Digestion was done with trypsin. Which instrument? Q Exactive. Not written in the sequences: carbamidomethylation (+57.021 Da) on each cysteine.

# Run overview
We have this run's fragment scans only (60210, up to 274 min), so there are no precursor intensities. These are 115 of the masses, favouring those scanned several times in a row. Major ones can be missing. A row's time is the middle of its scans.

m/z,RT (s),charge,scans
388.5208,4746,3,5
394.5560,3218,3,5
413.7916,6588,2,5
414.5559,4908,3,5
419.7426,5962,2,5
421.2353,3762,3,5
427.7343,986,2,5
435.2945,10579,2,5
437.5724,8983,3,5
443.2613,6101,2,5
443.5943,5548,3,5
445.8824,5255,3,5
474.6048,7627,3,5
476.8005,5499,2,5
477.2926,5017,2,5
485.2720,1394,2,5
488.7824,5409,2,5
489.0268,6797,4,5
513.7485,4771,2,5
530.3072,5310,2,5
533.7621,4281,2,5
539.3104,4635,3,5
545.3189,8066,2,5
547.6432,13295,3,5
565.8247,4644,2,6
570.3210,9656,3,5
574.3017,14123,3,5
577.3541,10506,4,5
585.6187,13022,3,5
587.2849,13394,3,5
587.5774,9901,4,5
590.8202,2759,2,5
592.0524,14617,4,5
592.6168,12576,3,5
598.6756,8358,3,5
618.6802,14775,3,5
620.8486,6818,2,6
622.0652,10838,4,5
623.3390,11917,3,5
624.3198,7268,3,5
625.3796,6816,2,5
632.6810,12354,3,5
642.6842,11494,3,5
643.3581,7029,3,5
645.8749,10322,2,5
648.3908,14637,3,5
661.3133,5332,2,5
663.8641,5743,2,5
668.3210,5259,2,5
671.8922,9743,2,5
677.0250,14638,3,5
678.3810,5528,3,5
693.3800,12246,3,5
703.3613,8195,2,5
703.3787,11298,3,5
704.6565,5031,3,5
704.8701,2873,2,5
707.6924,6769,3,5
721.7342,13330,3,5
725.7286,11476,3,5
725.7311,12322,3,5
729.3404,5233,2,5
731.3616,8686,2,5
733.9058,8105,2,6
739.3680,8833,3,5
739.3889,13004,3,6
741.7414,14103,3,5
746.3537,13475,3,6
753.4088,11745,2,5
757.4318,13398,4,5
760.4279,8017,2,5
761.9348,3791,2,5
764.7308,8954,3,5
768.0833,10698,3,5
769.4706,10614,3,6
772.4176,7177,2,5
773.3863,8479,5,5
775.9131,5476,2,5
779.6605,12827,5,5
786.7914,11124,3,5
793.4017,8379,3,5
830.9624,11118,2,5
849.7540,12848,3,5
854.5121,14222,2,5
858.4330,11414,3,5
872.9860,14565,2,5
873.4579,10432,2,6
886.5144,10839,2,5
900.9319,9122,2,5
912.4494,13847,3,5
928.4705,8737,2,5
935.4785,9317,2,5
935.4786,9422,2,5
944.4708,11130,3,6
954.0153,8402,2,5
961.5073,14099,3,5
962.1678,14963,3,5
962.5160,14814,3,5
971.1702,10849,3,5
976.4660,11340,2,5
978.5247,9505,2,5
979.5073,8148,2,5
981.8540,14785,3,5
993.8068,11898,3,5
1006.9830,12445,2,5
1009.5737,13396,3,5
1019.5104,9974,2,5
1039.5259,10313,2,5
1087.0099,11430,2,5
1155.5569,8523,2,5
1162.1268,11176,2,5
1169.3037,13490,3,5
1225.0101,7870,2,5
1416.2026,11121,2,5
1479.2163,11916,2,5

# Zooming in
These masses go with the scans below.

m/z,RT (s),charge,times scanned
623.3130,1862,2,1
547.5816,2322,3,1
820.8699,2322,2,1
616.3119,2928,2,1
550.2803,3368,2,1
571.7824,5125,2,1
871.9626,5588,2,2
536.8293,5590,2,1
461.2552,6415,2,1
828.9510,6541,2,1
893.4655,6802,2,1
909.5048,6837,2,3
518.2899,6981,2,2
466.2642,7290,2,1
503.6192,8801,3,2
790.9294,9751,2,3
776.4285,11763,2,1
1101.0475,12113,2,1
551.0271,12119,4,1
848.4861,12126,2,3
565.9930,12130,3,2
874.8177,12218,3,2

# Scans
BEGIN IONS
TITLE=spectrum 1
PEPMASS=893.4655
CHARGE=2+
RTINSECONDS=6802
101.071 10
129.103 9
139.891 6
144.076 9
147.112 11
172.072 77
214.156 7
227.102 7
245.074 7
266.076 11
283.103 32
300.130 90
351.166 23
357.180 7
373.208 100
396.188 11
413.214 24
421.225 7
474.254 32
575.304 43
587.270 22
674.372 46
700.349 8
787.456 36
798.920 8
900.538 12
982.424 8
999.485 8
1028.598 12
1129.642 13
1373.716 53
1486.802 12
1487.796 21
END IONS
Annotated peaks: 147.11 [y1 +K], 373.21 [y3 +PE], 474.25 [y4 +T], 575.30 [y5 +T], 674.37 [y6 +V], 787.46 [y7 +I], 900.54 [y8 +I], 1028.60 [y9 +Q], 1129.64 [y10 +T], 1373.72 [y12 +DE], 1486.80 [y13 +I], 172.07 [b1 +[Carbamyl]-Q], 300.13 [b2 +Q], 413.21 [b3 +I], 129.10 [y1-H2O], 798.92 [y14-H2O++], 283.10 [b2-NH3], 396.19 [b3-NH3], 144.08 [a1], 227.10 [int(PE)], 101.07 [Imm-Q], 1487.80 [y13 isotope]
Matches:
* [Carbamyl]-QQIDETQIIVTTPEK, highly likely

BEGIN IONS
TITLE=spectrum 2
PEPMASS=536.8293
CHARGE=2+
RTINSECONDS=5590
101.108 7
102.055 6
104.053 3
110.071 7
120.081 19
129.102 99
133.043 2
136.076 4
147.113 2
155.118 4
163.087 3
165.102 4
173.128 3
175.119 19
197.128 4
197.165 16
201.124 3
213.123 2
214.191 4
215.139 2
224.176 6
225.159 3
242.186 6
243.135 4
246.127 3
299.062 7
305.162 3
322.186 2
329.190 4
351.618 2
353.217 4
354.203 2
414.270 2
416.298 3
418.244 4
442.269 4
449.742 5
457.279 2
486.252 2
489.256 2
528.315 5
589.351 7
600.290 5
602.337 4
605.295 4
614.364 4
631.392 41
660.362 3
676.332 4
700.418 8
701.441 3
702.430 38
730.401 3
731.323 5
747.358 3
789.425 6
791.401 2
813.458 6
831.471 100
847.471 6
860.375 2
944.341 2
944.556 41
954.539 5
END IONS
Annotated peaks: 175.12 [y1 +R], 322.19 [y2 +F], 631.39 [y5 +PVL], 702.43 [y6 +A], 831.47 [y7 +E], 944.56 [y8 +I], 242.19 [b2 +KI], 442.27 [b4 +EA], 305.16 [y2-NH3], 418.24 [y3-NH3], 614.36 [y5-NH3], 813.46 [y7-H2O], 224.18 [b2-H2O], 225.16 [b2-NH3], 353.22 [b3-H2O], 354.20 [b3-NH3], 213.12 [b4-NH3++], 101.11 [a1], 214.19 [a2], 414.27 [a4], 528.32 [precursor-NH3++], 197.13 [int(PV)], 215.14 [int(IE-CO)], 243.14 [int(IE)], 457.28 [int(PVLF)], 102.06 [Imm-E], 120.08 [Imm-F]
Matches:
* KIEAPVLFR, almost certain

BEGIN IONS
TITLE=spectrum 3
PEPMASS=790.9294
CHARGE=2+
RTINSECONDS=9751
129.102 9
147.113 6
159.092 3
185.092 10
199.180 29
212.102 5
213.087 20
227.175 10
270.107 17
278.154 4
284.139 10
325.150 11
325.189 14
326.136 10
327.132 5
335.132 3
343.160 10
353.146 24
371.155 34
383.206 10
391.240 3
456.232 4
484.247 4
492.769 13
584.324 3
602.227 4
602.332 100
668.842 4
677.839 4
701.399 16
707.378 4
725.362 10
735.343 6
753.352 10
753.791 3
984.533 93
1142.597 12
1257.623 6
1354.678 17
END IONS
Annotated peaks: 147.11 [y1 +K], 278.15 [y2 +M], 391.24 [y3 +L], 602.33 [y5 +PN], 701.40 [y6 +V], 984.53 [y8 +PW], 492.77 [y8++], 1142.60 [y10 +GT], 1257.62 [y11 +D], 1354.68 [y12 +P], 677.84 [y12++], 227.18 [b2 +IL], 129.10 [y1-H2O], 668.84 [y12-H2O++], 199.18 [a2], 185.09 [int(PD-CO)], 212.10 [int(PN)], 213.09 [int(PD)], 270.11 [int(PDG)], 284.14 [int(PW)], 325.19 [int(PNL)], 371.16 [int(PDGT)], 383.21 [int(PWV)], 159.09 [Imm-W]
Matches:
* ILPDGTPWVPNLMK, almost certain

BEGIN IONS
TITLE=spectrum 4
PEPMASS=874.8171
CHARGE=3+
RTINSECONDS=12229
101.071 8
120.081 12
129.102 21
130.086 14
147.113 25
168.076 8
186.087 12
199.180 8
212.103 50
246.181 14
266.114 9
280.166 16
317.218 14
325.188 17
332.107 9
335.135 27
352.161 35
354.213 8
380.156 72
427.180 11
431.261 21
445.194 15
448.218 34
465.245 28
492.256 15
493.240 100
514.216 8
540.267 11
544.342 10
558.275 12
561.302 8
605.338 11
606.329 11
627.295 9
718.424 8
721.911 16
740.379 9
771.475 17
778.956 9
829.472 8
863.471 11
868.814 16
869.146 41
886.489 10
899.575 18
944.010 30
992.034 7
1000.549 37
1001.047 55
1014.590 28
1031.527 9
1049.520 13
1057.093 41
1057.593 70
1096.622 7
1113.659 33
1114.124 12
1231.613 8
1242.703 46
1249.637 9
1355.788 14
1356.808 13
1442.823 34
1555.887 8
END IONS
Annotated peaks: 147.11 [y1 +K], 246.18 [y2 +V], 317.22 [y3 +A], 431.26 [y4 +N], 544.34 [y5 +L], 771.48 [y7 +NL], 899.58 [y8 +K], 1014.59 [y9 +D], 1113.66 [y10 +V], 1355.79 [y12 +VE[Methyl]], 1442.82 [y13 +S], 721.91 [y13++], 1555.89 [y14 +L], 886.49 [y16++ +DT], 944.01 [y17++ +D], 1000.55 [y18++ +L], 1057.09 [y19++ +L], 186.09 [b2 +QG], 129.10 [y1-H2O], 130.09 [y1-NH3], 1096.62 [y10-NH3], 992.03 [y18-NH3++], 168.08 [b2-H2O], 266.11 [b3-NH3], 380.16 [b4-NH3], 492.26 [b5-H2O], 493.24 [b5-NH3], 605.34 [b6-H2O], 606.33 [b6-NH3], 718.42 [b7-H2O], 1049.52 [b10-H2O], 1249.64 [b12-H2O], 1031.53 [b19-NH3++], 101.07 [a1], 868.81 [precursor-H2O+++], 869.15 [precursor-NH3+++], 212.10 [int(PN)], 325.19 [int(PNI)], 332.11 [int(DDT)], 445.19 [int(LDDT)], 1001.05 [y18++ isotope], 1057.59 [y19++ isotope]
Matches:
* QGPNILLDDTLSVE[Methyl]VDKNLLNAVK, about even

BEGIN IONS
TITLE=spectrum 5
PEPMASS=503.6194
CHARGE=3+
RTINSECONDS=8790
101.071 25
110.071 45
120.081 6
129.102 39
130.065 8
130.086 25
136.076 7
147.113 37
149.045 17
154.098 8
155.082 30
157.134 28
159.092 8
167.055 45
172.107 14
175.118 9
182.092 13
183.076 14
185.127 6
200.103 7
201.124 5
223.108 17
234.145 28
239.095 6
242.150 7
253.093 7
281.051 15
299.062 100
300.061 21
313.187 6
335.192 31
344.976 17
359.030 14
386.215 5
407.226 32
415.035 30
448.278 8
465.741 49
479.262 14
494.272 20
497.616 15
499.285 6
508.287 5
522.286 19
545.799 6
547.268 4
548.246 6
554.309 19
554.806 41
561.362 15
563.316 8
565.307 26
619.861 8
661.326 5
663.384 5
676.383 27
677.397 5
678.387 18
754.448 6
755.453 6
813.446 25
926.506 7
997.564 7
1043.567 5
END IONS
Annotated peaks: 147.11 [y1 +K], 234.15 [y2 +S], 335.19 [y3 +T], 448.28 [y4 +I], 561.36 [y5 +L], 676.38 [y6 +D], 813.45 [y7 +H], 407.23 [y7++], 997.56 [y9 +AL], 499.29 [y9++], 563.32 [y10++ +Q], 619.86 [y11++ +L], 200.10 [b2 +QA], 129.10 [y1-H2O], 130.09 [y1-NH3], 159.09 [y3-H2O++], 554.31 [y10-H2O++], 554.81 [y10-NH3++], 182.09 [b2-H2O], 183.08 [b2-NH3], 494.27 [b5-H2O], 565.31 [b6-H2O], 678.39 [b7-H2O], 465.74 [b9-H2O++], 1043.57 [b10-H2O], 522.29 [b10-H2O++], 101.07 [a1], 172.11 [a2], 497.62 [precursor-H2O+++], 157.13 [int(AL-CO)], 185.13 [int(AL)], 242.15 [int(LQ)], 253.09 [int(HD)], 313.19 [int(ALQ)], 479.26 [int(LHDL)], 110.07 [Imm-H]
Matches:
* QAALQALHDLITSK, almost certain

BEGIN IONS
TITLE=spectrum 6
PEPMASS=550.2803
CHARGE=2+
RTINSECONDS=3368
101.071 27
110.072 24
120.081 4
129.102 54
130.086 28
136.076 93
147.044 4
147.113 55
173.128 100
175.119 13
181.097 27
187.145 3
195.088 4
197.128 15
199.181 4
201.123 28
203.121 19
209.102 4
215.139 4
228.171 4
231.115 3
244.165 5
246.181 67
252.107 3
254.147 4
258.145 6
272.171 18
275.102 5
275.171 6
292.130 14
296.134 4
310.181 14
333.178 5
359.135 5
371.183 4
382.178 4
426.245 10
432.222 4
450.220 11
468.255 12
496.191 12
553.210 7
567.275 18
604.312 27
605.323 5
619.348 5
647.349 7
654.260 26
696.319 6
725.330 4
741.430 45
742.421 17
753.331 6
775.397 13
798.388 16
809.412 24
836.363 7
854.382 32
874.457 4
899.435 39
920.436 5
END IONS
Annotated peaks: 147.11 [y1 +K], 246.18 [y2 +V], 604.31 [y5 +GWD], 371.18 [y6++ +H], 798.39 [y7 +G], 899.44 [y8 +T], 450.22 [y8++], 201.12 [b2 +SL], 854.38 [b8], 129.10 [y1-H2O], 130.09 [y1-NH3], 228.17 [y2-H2O], 836.36 [b8-H2O], 173.13 [a2], 187.15 [int(LT-CO)], 195.09 [int(GH)], 197.13 [int(LT-H2O)], 215.14 [int(LT)], 252.11 [int(GHG)], 296.13 [int(TGH)], 359.14 [int(GWD)], 496.19 [int(HGWD)], 110.07 [Imm-H]
Matches:
* SLTGHGWDVK, almost certain

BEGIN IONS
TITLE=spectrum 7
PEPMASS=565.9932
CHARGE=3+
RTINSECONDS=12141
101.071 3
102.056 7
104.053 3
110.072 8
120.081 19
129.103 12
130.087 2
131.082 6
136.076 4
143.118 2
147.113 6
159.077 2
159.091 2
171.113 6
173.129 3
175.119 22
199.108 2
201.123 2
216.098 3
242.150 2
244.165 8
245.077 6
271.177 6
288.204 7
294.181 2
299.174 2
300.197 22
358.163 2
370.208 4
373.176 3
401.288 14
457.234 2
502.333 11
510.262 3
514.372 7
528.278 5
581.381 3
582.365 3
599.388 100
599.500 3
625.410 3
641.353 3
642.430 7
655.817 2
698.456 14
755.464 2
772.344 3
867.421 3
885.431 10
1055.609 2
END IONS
Annotated peaks: 175.12 [y1 +R], 288.20 [y2 +L], 401.29 [y3 +L], 502.33 [y4 +T], 599.39 [y5 +P], 300.20 [y5++], 698.46 [y6 +V], 1055.61 [y9 +DEI], 159.08 [b2 +SA], 216.10 [b3 +G], 528.28 [b6 +LQA], 885.43 [b9 +IDE], 271.18 [y2-NH3], 581.38 [y5-H2O], 582.37 [y5-NH3], 510.26 [b6-H2O], 867.42 [b9-H2O], 131.08 [a2], 143.12 [int(GL-CO)], 171.11 [int(GL)], 199.11 [int(PT)], 242.15 [int(LQ)], 245.08 [int(DE)], 299.17 [int(GLQ)], 358.16 [int(IDE)], 370.21 [int(AGLQ)], 101.07 [Imm-Q], 102.06 [Imm-E]
Matches:
* SAGLQAIDEIVPTLLR, almost certain

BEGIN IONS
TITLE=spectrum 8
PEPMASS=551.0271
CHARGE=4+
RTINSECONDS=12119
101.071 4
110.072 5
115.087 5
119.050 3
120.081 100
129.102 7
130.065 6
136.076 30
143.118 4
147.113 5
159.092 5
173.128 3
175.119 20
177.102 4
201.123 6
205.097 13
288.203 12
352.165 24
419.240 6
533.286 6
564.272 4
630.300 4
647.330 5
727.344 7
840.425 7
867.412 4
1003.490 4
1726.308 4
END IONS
Annotated peaks: 175.12 [y1 +R], 288.20 [y2 +L], 419.24 [y3 +M], 533.29 [y4 +N], 647.33 [y5 +N], 205.10 [b2 +FG], 352.17 [b3 +F], 630.30 [y5-NH3], 867.41 [y14-NH3++], 177.10 [a2], 727.34 [int(PDLTHY)], 110.07 [Imm-H], 120.08 [Imm-F], 136.08 [Imm-Y]
Matches:
* FGFVPDLTHYLYTNNMLR, highly likely

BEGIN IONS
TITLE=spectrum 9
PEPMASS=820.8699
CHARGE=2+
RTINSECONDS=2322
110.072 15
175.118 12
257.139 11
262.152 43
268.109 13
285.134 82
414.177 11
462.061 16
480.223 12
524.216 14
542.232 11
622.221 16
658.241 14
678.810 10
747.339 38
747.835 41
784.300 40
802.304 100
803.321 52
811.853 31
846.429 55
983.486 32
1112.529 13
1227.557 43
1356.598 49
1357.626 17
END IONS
Annotated peaks: 175.12 [y1 +R], 262.15 [y2 +S], 846.43 [y8], 983.49 [y9 +H], 1112.53 [y10 +E], 1227.56 [y11 +D], 1356.60 [y12 +E], 678.81 [y12++], 747.34 [y13++ +H], 285.13 [b2 +FH], 414.18 [b3 +E], 658.24 [b5 +DE], 257.14 [a2], 811.85 [precursor-H2O++], 110.07 [Imm-H], 747.84 [y13++ isotope]
Matches:
* FHEDEHGEVVAESR, almost certain

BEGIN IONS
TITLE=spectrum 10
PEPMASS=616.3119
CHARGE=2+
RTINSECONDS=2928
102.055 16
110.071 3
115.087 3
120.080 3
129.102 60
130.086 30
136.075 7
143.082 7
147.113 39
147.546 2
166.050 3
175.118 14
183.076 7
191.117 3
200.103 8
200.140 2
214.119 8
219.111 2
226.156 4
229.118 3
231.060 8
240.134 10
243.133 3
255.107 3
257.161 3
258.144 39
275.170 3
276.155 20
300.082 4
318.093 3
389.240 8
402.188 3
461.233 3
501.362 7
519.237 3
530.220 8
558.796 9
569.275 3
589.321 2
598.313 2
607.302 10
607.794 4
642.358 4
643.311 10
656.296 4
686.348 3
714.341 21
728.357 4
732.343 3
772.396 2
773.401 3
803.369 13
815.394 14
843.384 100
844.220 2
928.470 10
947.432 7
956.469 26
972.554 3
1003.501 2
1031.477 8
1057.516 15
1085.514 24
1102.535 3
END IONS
Annotated peaks: 147.11 [y1 +K], 276.16 [y2 +E], 389.24 [y3 +I], 589.32 [y5 +AE], 558.80 [y9++], 530.22 [b4], 643.31 [b5 +I], 714.34 [b6 +A], 843.38 [b7 +E], 956.47 [b8 +I], 1085.51 [b9 +E], 129.10 [y1-H2O], 130.09 [y1-NH3], 258.14 [y2-H2O], 255.11 [b2-NH3], 686.35 [a6], 815.39 [a7], 928.47 [a8], 1057.52 [a9], 607.30 [precursor-H2O++], 607.79 [precursor-NH3++], 243.13 [int(EI)], 102.06 [Imm-E]
Matches:
* DREEIAEIEK, almost certain
Likely also present: DDSIFHNEEK (2+, m/z 617.27): 231.06 [b2], 318.09 [b3], 519.24 [y4], 656.30 [y5], 803.37 [y6]

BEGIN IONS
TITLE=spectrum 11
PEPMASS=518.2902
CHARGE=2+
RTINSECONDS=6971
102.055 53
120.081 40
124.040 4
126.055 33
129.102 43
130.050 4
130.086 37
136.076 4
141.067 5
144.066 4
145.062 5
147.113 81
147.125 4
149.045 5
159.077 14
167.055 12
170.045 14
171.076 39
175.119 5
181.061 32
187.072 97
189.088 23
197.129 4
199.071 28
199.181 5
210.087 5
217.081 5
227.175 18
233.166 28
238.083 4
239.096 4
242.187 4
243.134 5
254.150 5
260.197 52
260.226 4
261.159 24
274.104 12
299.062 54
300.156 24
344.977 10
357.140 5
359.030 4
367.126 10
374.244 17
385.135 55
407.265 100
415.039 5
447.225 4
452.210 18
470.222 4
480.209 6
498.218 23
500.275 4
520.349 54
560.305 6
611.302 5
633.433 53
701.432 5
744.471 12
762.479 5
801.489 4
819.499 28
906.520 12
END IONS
Annotated peaks: 147.11 [y1 +K], 260.20 [y2 +L], 407.27 [y3 +F], 520.35 [y4 +I], 633.43 [y5 +L], 762.48 [y6 +E], 819.50 [y7 +G], 906.52 [y8 +S], 217.08 [b2 +ES], 274.10 [b3 +G], 129.10 [y1-H2O], 130.09 [y1-NH3], 242.19 [y2-H2O], 744.47 [y6-H2O], 801.49 [y7-H2O], 199.07 [b2-H2O], 385.14 [b4-H2O], 498.22 [b5-H2O], 611.30 [b6-H2O], 102.06 [a1], 189.09 [a2], 145.06 [int(SG)], 159.08 [int(GE-CO)], 187.07 [int(GE)], 199.18 [int(LI-CO)], 227.18 [int(LI)], 233.17 [int(IF-CO)], 243.13 [int(EL)], 261.16 [int(IF)], 300.16 [int(GEL)], 374.24 [int(LIF)], 120.08 [Imm-F]
Matches:
* ESGELIFLK, almost certain

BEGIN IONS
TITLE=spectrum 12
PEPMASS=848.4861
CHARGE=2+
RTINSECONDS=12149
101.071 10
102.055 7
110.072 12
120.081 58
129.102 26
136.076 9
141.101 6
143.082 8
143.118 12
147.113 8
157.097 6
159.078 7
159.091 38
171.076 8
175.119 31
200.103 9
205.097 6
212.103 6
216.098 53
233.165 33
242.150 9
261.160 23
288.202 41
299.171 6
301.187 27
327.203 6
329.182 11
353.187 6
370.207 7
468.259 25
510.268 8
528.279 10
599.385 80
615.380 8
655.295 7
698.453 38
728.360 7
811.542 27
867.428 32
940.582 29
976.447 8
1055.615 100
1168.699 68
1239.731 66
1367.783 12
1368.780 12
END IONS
The same neutral mass as scan 7, in a different charge state and at about the same time. The peaks in common include that scan's b2, b3, b6, y1, y2, y5, y6 and y9.
Annotated peaks: 175.12 [y1 +R], 288.20 [y2 +L], 599.39 [y5 +PTL], 698.45 [y6 +V], 811.54 [y7 +I], 940.58 [y8 +E], 1055.62 [y9 +D], 1168.70 [y10 +I], 1239.73 [y11 +A], 1367.78 [y12 +Q], 159.08 [b2 +SA], 216.10 [b3 +G], 329.18 [b4 +L], 528.28 [b6 +QA], 510.27 [b6-H2O], 867.43 [b9-H2O], 301.19 [a4], 200.10 [int(QA)], 242.15 [int(LQ)], 299.17 [int(GLQ)], 370.21 [int(AGLQ)], 101.07 [Imm-Q], 102.06 [Imm-E], 1368.78 [y12 isotope]
Matches:
* SAGLQAIDEIVPTLLR, almost certain

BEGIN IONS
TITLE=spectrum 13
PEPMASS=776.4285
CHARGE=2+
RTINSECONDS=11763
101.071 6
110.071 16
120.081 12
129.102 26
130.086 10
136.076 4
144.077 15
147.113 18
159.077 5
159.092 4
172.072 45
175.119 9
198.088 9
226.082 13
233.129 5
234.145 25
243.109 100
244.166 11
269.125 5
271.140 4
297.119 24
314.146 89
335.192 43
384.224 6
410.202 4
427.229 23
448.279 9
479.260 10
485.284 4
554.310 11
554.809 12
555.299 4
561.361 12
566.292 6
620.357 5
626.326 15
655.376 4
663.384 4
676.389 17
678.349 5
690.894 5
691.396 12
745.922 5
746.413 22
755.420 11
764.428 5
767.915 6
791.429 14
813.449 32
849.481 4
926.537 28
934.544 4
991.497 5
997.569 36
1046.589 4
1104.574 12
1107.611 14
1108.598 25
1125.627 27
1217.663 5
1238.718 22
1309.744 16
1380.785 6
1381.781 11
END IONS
Compared with scan 5, the neutral mass is about 43.01 Da heavier. Recurring here: scan 5's y1, y2, y3, y4, y5, y6, y7 and y9. Moved by the same mass: scan 5's b2 to 243.11.
Annotated peaks: 147.11 [y1 +K], 234.15 [y2 +S], 335.19 [y3 +T], 448.28 [y4 +I], 561.36 [y5 +L], 676.39 [y6 +D], 813.45 [y7 +H], 926.54 [y8 +L], 997.57 [y9 +A], 1125.63 [y10 +Q], 1238.72 [y11 +L], 1309.74 [y12 +A], 655.38 [y12++], 1380.79 [y13 +A], 690.89 [y13++], 172.07 [b1 +[Carbamyl]-Q], 243.11 [b2 +A], 314.15 [b3 +A], 427.23 [b4 +L], 626.33 [b6 +QA], 991.50 [b9 +LHD], 1104.57 [b10 +L], 1217.66 [b11 +I], 129.10 [y1-H2O], 130.09 [y1-NH3], 1107.61 [y10-H2O], 1108.60 [y10-NH3], 554.31 [y10-H2O++], 554.81 [y10-NH3++], 226.08 [b2-NH3], 297.12 [b3-NH3], 410.20 [b4-NH3], 144.08 [a1], 767.92 [precursor-NH3++], 384.22 [int(AALQ)], 479.26 [int(LHDL)], 101.07 [Imm-Q], 110.07 [Imm-H]
Matches:
* [Carbamyl]-QAALQALHDLITSK, highly likely

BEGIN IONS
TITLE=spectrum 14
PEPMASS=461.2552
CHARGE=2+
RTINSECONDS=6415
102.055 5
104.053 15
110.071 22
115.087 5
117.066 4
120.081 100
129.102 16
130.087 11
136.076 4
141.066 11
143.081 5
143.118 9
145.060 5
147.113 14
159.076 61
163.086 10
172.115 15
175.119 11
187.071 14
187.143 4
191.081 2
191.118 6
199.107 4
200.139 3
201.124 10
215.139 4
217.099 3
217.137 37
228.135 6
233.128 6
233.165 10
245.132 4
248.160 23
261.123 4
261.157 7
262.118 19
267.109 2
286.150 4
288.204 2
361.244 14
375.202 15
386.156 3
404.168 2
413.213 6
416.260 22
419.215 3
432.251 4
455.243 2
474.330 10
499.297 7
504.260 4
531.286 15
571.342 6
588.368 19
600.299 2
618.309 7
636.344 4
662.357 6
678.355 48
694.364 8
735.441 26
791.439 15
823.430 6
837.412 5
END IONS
Annotated peaks: 147.11 [y1 +K], 248.16 [y2 +T], 361.24 [y3 +L], 474.33 [y4 +L], 588.37 [y5 +N], 735.44 [y6 +F], 187.07 [b2 +DA], 129.10 [y1-H2O], 130.09 [y1-NH3], 571.34 [y5-NH3], 159.08 [a2], 375.20 [int(FNL)], 120.08 [Imm-F]
Matches:
* DAFNLLTK, almost certain
Likely also present: MLFDIQR (2+, m/z 461.74): 175.12 [y1], 245.13 [b2], 416.26 [y3], 531.29 [y4], 678.36 [y5], 791.44 [y6]

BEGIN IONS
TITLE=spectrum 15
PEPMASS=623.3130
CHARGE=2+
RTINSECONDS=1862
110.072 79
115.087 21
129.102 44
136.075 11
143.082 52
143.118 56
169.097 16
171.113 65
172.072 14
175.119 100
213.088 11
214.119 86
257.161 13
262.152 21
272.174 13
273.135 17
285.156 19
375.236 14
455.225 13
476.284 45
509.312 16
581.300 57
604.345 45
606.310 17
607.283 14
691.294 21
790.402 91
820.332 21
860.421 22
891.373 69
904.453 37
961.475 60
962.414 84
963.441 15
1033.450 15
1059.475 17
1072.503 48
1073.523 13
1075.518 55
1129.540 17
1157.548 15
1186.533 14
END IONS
Annotated peaks: 175.12 [y1 +R], 262.15 [y2 +S], 375.24 [y3 +L], 476.28 [y4 +T], 604.35 [y5 +Q], 790.40 [y7 +GE], 904.45 [y8 +N], 961.48 [y9 +G], 1075.52 [y10 +N], 171.11 [b2 +VA], 285.16 [b3 +N], 1129.54 [y11-NH3], 143.12 [a2], 257.16 [a3], 172.07 [int(NG)]
Matches:
* VANGNGEQTLSR, almost certain

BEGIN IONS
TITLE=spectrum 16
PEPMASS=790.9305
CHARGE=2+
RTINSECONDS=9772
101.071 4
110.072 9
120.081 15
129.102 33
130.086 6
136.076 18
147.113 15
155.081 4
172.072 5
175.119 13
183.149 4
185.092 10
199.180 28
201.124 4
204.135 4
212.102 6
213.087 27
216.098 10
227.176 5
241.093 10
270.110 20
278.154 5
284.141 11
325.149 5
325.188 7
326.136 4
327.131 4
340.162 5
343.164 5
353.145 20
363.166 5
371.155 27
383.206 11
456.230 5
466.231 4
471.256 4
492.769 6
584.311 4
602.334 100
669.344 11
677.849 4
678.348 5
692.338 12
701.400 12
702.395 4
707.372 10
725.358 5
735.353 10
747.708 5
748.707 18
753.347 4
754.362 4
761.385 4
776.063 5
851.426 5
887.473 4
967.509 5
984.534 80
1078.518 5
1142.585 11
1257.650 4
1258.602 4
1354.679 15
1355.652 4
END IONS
Same precursor as scan 3 and at about the same time. Shared peaks include that scan's y2, y5, y6, y8, y8++, y10, y12 and y12++.
Annotated peaks: 147.11 [y1 +K], 278.15 [y2 +M], 602.33 [y5 +PNL], 701.40 [y6 +V], 887.47 [y7 +W], 984.53 [y8 +P], 492.77 [y8++], 1142.59 [y10 +GT], 1354.68 [y12 +PD], 677.85 [y12++], 227.18 [b2 +IL], 129.10 [y1-H2O], 130.09 [y1-NH3], 967.51 [y8-NH3], 199.18 [a2], 185.09 [int(PD-CO)], 212.10 [int(PN)], 213.09 [int(PD)], 270.11 [int(PDG)], 284.14 [int(PW)], 325.19 [int(PNL)], 371.16 [int(PDGT)], 383.21 [int(PWV)], 456.23 [int(PNLM)], 678.35 [y12++ isotope]
Matches:
* ILPDGTPWVPNLMK, almost certain

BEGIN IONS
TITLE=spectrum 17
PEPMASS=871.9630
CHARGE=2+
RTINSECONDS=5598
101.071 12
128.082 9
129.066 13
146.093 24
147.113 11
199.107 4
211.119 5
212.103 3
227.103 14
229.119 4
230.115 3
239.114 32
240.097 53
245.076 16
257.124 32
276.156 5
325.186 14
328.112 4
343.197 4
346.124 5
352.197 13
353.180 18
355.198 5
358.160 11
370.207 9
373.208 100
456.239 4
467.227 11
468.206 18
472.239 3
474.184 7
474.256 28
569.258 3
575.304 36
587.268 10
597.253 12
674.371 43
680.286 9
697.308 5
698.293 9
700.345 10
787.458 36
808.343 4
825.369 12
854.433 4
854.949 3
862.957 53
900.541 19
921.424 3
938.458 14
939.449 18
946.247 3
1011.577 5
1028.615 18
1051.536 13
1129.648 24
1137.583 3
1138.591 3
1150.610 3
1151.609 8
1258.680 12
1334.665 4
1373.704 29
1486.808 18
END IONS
Compared with scan 1, this peptide measures about 43.01 Da lighter. Recurring here: scan 1's y4, y5, y6, y7, y8, y10, y12 and y13. Shifted by that mass: that scan's b2 to 257.12, b3 to 370.21.
Annotated peaks: 147.11 [y1 +K], 276.16 [y2 +E], 373.21 [y3 +P], 474.26 [y4 +T], 575.30 [y5 +T], 674.37 [y6 +V], 787.46 [y7 +I], 900.54 [y8 +I], 1129.65 [y10 +TQ], 1258.68 [y11 +E], 1373.70 [y12 +D], 1486.81 [y13 +I], 257.12 [b2 +QQ], 370.21 [b3 +I], 355.20 [y3-H2O], 1011.58 [y9-NH3], 239.11 [b2-H2O], 240.10 [b2-NH3], 352.20 [b3-H2O], 353.18 [b3-NH3], 467.23 [b4-H2O], 468.21 [b4-NH3], 597.25 [b5-NH3], 697.31 [b6-H2O], 698.29 [b6-NH3], 825.37 [b7-H2O], 938.46 [b8-H2O], 939.45 [b8-NH3], 1051.54 [b9-H2O], 1150.61 [b10-H2O], 101.07 [a1], 862.96 [precursor-H2O++], 199.11 [int(TP)], 212.10 [int(TQ-H2O)], 227.10 [int(PE)], 229.12 [int(ID)], 230.12 [int(TQ)], 245.08 [int(DE)], 325.19 [int(TQI-H2O)], 328.11 [int(DET-H2O)], 343.20 [int(TQI)], 346.12 [int(DET)], 358.16 [int(IDE)], 472.24 [int(ETQI)], 474.18 [int(DETQ)]
Matches:
* QQIDETQIIVTTPEK, almost certain

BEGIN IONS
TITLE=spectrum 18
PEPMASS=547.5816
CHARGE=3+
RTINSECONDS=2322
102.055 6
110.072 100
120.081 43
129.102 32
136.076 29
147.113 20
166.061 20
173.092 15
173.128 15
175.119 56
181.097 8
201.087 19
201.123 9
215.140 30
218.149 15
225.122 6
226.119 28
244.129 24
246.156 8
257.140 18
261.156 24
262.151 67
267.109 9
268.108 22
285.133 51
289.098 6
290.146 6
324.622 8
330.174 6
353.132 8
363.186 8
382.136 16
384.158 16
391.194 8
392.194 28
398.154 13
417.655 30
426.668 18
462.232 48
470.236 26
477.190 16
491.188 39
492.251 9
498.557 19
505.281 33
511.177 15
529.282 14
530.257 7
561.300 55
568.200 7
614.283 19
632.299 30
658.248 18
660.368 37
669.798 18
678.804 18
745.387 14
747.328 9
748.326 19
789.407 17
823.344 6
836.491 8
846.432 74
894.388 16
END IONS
Same neutral mass as scan 9, in a different charge state and at about the same time. Recurring here: that scan's b2, b5, y1, y2, y8, y12++ and y13++.
Annotated peaks: 175.12 [y1 +R], 262.15 [y2 +S], 391.19 [y3 +E], 462.23 [y4 +A], 561.30 [y5 +V], 660.37 [y6 +V], 789.41 [y7 +E], 846.43 [y8 +G], 492.25 [y9++ +H], 614.28 [y11++ +DE], 678.80 [y12++ +E], 747.33 [y13++ +H], 498.56 [y13+++], 285.13 [b2 +FH], 658.25 [b5 +EDE], 398.15 [b6++ +H], 426.67 [b7++ +G], 491.19 [b8++ +E], 669.80 [y12-H2O++], 257.14 [a2], 173.09 [int(AE-CO)], 201.09 [int(AE)], 267.11 [int(HE)], 382.14 [int(HED)], 511.18 [int(HEDE)], 102.06 [Imm-E], 110.07 [Imm-H], 120.08 [Imm-F]
Matches:
* FHEDEHGEVVAESR, almost certain

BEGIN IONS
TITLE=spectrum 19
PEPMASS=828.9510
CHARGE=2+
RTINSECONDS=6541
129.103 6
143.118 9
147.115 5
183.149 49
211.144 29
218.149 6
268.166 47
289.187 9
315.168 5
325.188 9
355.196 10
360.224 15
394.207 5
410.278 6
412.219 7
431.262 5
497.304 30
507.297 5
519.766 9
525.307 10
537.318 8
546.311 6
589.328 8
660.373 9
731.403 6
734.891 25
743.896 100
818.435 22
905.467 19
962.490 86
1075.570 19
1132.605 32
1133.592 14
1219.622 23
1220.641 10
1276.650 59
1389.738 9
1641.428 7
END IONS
Annotated peaks: 147.12 [y1 +K], 218.15 [y2 +A], 289.19 [y3 +A], 360.22 [y4 +A], 431.26 [y5 +A], 589.33 [y7 +SA], 660.37 [y8 +A], 731.40 [y9 +A], 818.44 [y10 +S], 905.47 [y11 +S], 962.49 [y12 +G], 1075.57 [y13 +L], 1132.61 [y14 +G], 1219.62 [y15 +S], 1276.65 [y16 +G], 1389.74 [y17 +L], 743.90 [y18++ +P], 268.17 [b3 +GLP], 525.31 [b6 +LGS], 129.10 [y1-H2O], 734.89 [y18-H2O++], 507.30 [b6-H2O], 143.12 [a2], 497.30 [a6], 183.15 [int(LP-CO)], 211.14 [int(LP)], 315.17 [int(LGSG)], 355.20 [int(PLGS)], 412.22 [int(PLGSG)]
Matches:
* GLPLGSGLGSSAASAAAAAK, almost certain

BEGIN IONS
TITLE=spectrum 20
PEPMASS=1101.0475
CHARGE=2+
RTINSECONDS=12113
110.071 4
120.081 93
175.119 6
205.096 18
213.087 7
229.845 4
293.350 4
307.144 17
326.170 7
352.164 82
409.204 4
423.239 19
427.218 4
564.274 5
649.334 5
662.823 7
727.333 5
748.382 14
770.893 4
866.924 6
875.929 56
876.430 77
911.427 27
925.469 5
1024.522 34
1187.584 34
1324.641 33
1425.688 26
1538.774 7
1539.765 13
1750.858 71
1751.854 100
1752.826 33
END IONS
The same neutral mass as scan 8, in a different charge state and at about the same time. Shared peaks include that scan's b2, b3 and y1.
Annotated peaks: 175.12 [y1 +R], 1024.52 [y8], 1187.58 [y9 +Y], 1324.64 [y10 +H], 662.82 [y10++], 1425.69 [y11 +T], 1538.77 [y12 +L], 1750.86 [y14 +PD], 875.93 [y14++], 925.47 [y15++ +V], 205.10 [b2 +FG], 352.16 [b3 +F], 866.92 [y14-H2O++], 213.09 [int(PD)], 326.17 [int(PDL)], 427.22 [int(PDLT)], 564.27 [int(PDLTH)], 110.07 [Imm-H], 120.08 [Imm-F], 876.43 [y14++ isotope], 1751.85 [y14 isotope]
Matches:
* FGFVPDLTHYLYTNNMLR, almost certain

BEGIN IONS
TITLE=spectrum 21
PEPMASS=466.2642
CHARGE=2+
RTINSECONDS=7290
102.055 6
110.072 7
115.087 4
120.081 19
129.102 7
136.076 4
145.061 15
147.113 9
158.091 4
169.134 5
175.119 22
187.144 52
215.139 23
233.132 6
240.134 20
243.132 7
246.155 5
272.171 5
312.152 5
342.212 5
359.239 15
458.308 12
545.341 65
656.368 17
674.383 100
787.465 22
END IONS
Annotated peaks: nothing assigned
Matches: unknown

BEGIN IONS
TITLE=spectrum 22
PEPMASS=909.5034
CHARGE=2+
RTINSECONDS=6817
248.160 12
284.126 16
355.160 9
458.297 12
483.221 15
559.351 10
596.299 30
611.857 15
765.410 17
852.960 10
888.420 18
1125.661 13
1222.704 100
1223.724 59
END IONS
Annotated peaks: 248.16 [y2 +TK], 458.30 [y4 +PI], 559.35 [y5 +T], 1125.66 [y10], 1222.70 [y11 +P], 611.86 [y11++], 852.96 [y16++], 596.30 [b6], 284.13 [int(PGE)], 355.16 [int(PGEA)], 483.22 [int(PGEAQ)]
Matches:
* LPGEAQPPQLEVTPITK, highly likely

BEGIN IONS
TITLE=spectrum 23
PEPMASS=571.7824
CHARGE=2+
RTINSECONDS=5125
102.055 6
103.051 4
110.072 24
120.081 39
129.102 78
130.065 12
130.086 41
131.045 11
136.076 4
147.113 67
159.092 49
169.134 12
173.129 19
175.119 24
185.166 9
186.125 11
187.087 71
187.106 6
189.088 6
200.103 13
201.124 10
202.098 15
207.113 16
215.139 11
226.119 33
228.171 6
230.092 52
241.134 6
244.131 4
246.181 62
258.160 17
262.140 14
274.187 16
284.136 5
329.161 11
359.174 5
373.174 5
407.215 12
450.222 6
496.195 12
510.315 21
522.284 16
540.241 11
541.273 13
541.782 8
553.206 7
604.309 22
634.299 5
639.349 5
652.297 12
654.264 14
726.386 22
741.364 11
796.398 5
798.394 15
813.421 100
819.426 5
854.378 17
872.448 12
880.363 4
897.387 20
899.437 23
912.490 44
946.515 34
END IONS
Against scan 6, this peptide measures about 43.00 Da heavier. The peaks in common include scan 6's y1, y2, y5, y7, y8 and y8++. Shifted by that mass: that scan's b2 to 244.13, b8 to 897.39.
Annotated peaks: 147.11 [y1 +K], 246.18 [y2 +V], 604.31 [y5 +GWD], 741.36 [y6 +H], 798.39 [y7 +G], 899.44 [y8 +T], 450.22 [y8++], 131.05 [b1 +[Carbamyl]-S], 244.13 [b2 +L], 897.39 [b8], 129.10 [y1-H2O], 130.09 [y1-NH3], 228.17 [y2-H2O], 226.12 [b2-H2O], 103.05 [a1], 496.20 [int(HGWD)], 110.07 [Imm-H], 159.09 [Imm-W]
Matches:
* [Carbamyl]-SLTGHGWDVK, highly likely

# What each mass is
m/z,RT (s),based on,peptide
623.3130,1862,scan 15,VANGNGEQTLSR
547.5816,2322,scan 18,FHEDEHGEVVAESR
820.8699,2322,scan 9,FHEDEHGEVVAESR
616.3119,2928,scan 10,DREEIAEIEK
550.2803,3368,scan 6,SLTGHGWDVK
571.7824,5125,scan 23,[Carbamyl]-SLTGHGWDVK
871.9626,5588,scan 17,QQIDETQIIVTTPEK
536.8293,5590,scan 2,KIEAPVLFR
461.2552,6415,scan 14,DAFNLLTK
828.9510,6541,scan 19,GLPLGSGLGSSAASAAAAAK
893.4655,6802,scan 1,[Carbamyl]-QQIDETQIIVTTPEK
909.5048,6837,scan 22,LPGEAQPPQLEVTPITK
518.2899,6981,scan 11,ESGELIFLK
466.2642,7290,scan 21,no label
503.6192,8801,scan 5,QAALQALHDLITSK
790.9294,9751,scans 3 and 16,ILPDGTPWVPNLMK
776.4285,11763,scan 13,[Carbamyl]-QAALQALHDLITSK
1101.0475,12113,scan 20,FGFVPDLTHYLYTNNMLR
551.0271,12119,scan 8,FGFVPDLTHYLYTNNMLR
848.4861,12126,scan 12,SAGLQAIDEIVPTLLR
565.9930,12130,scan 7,SAGLQAIDEIVPTLLR
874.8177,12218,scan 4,QGPNILLDDTLSVE[Methyl]VDKNLLNAVK (only a guess)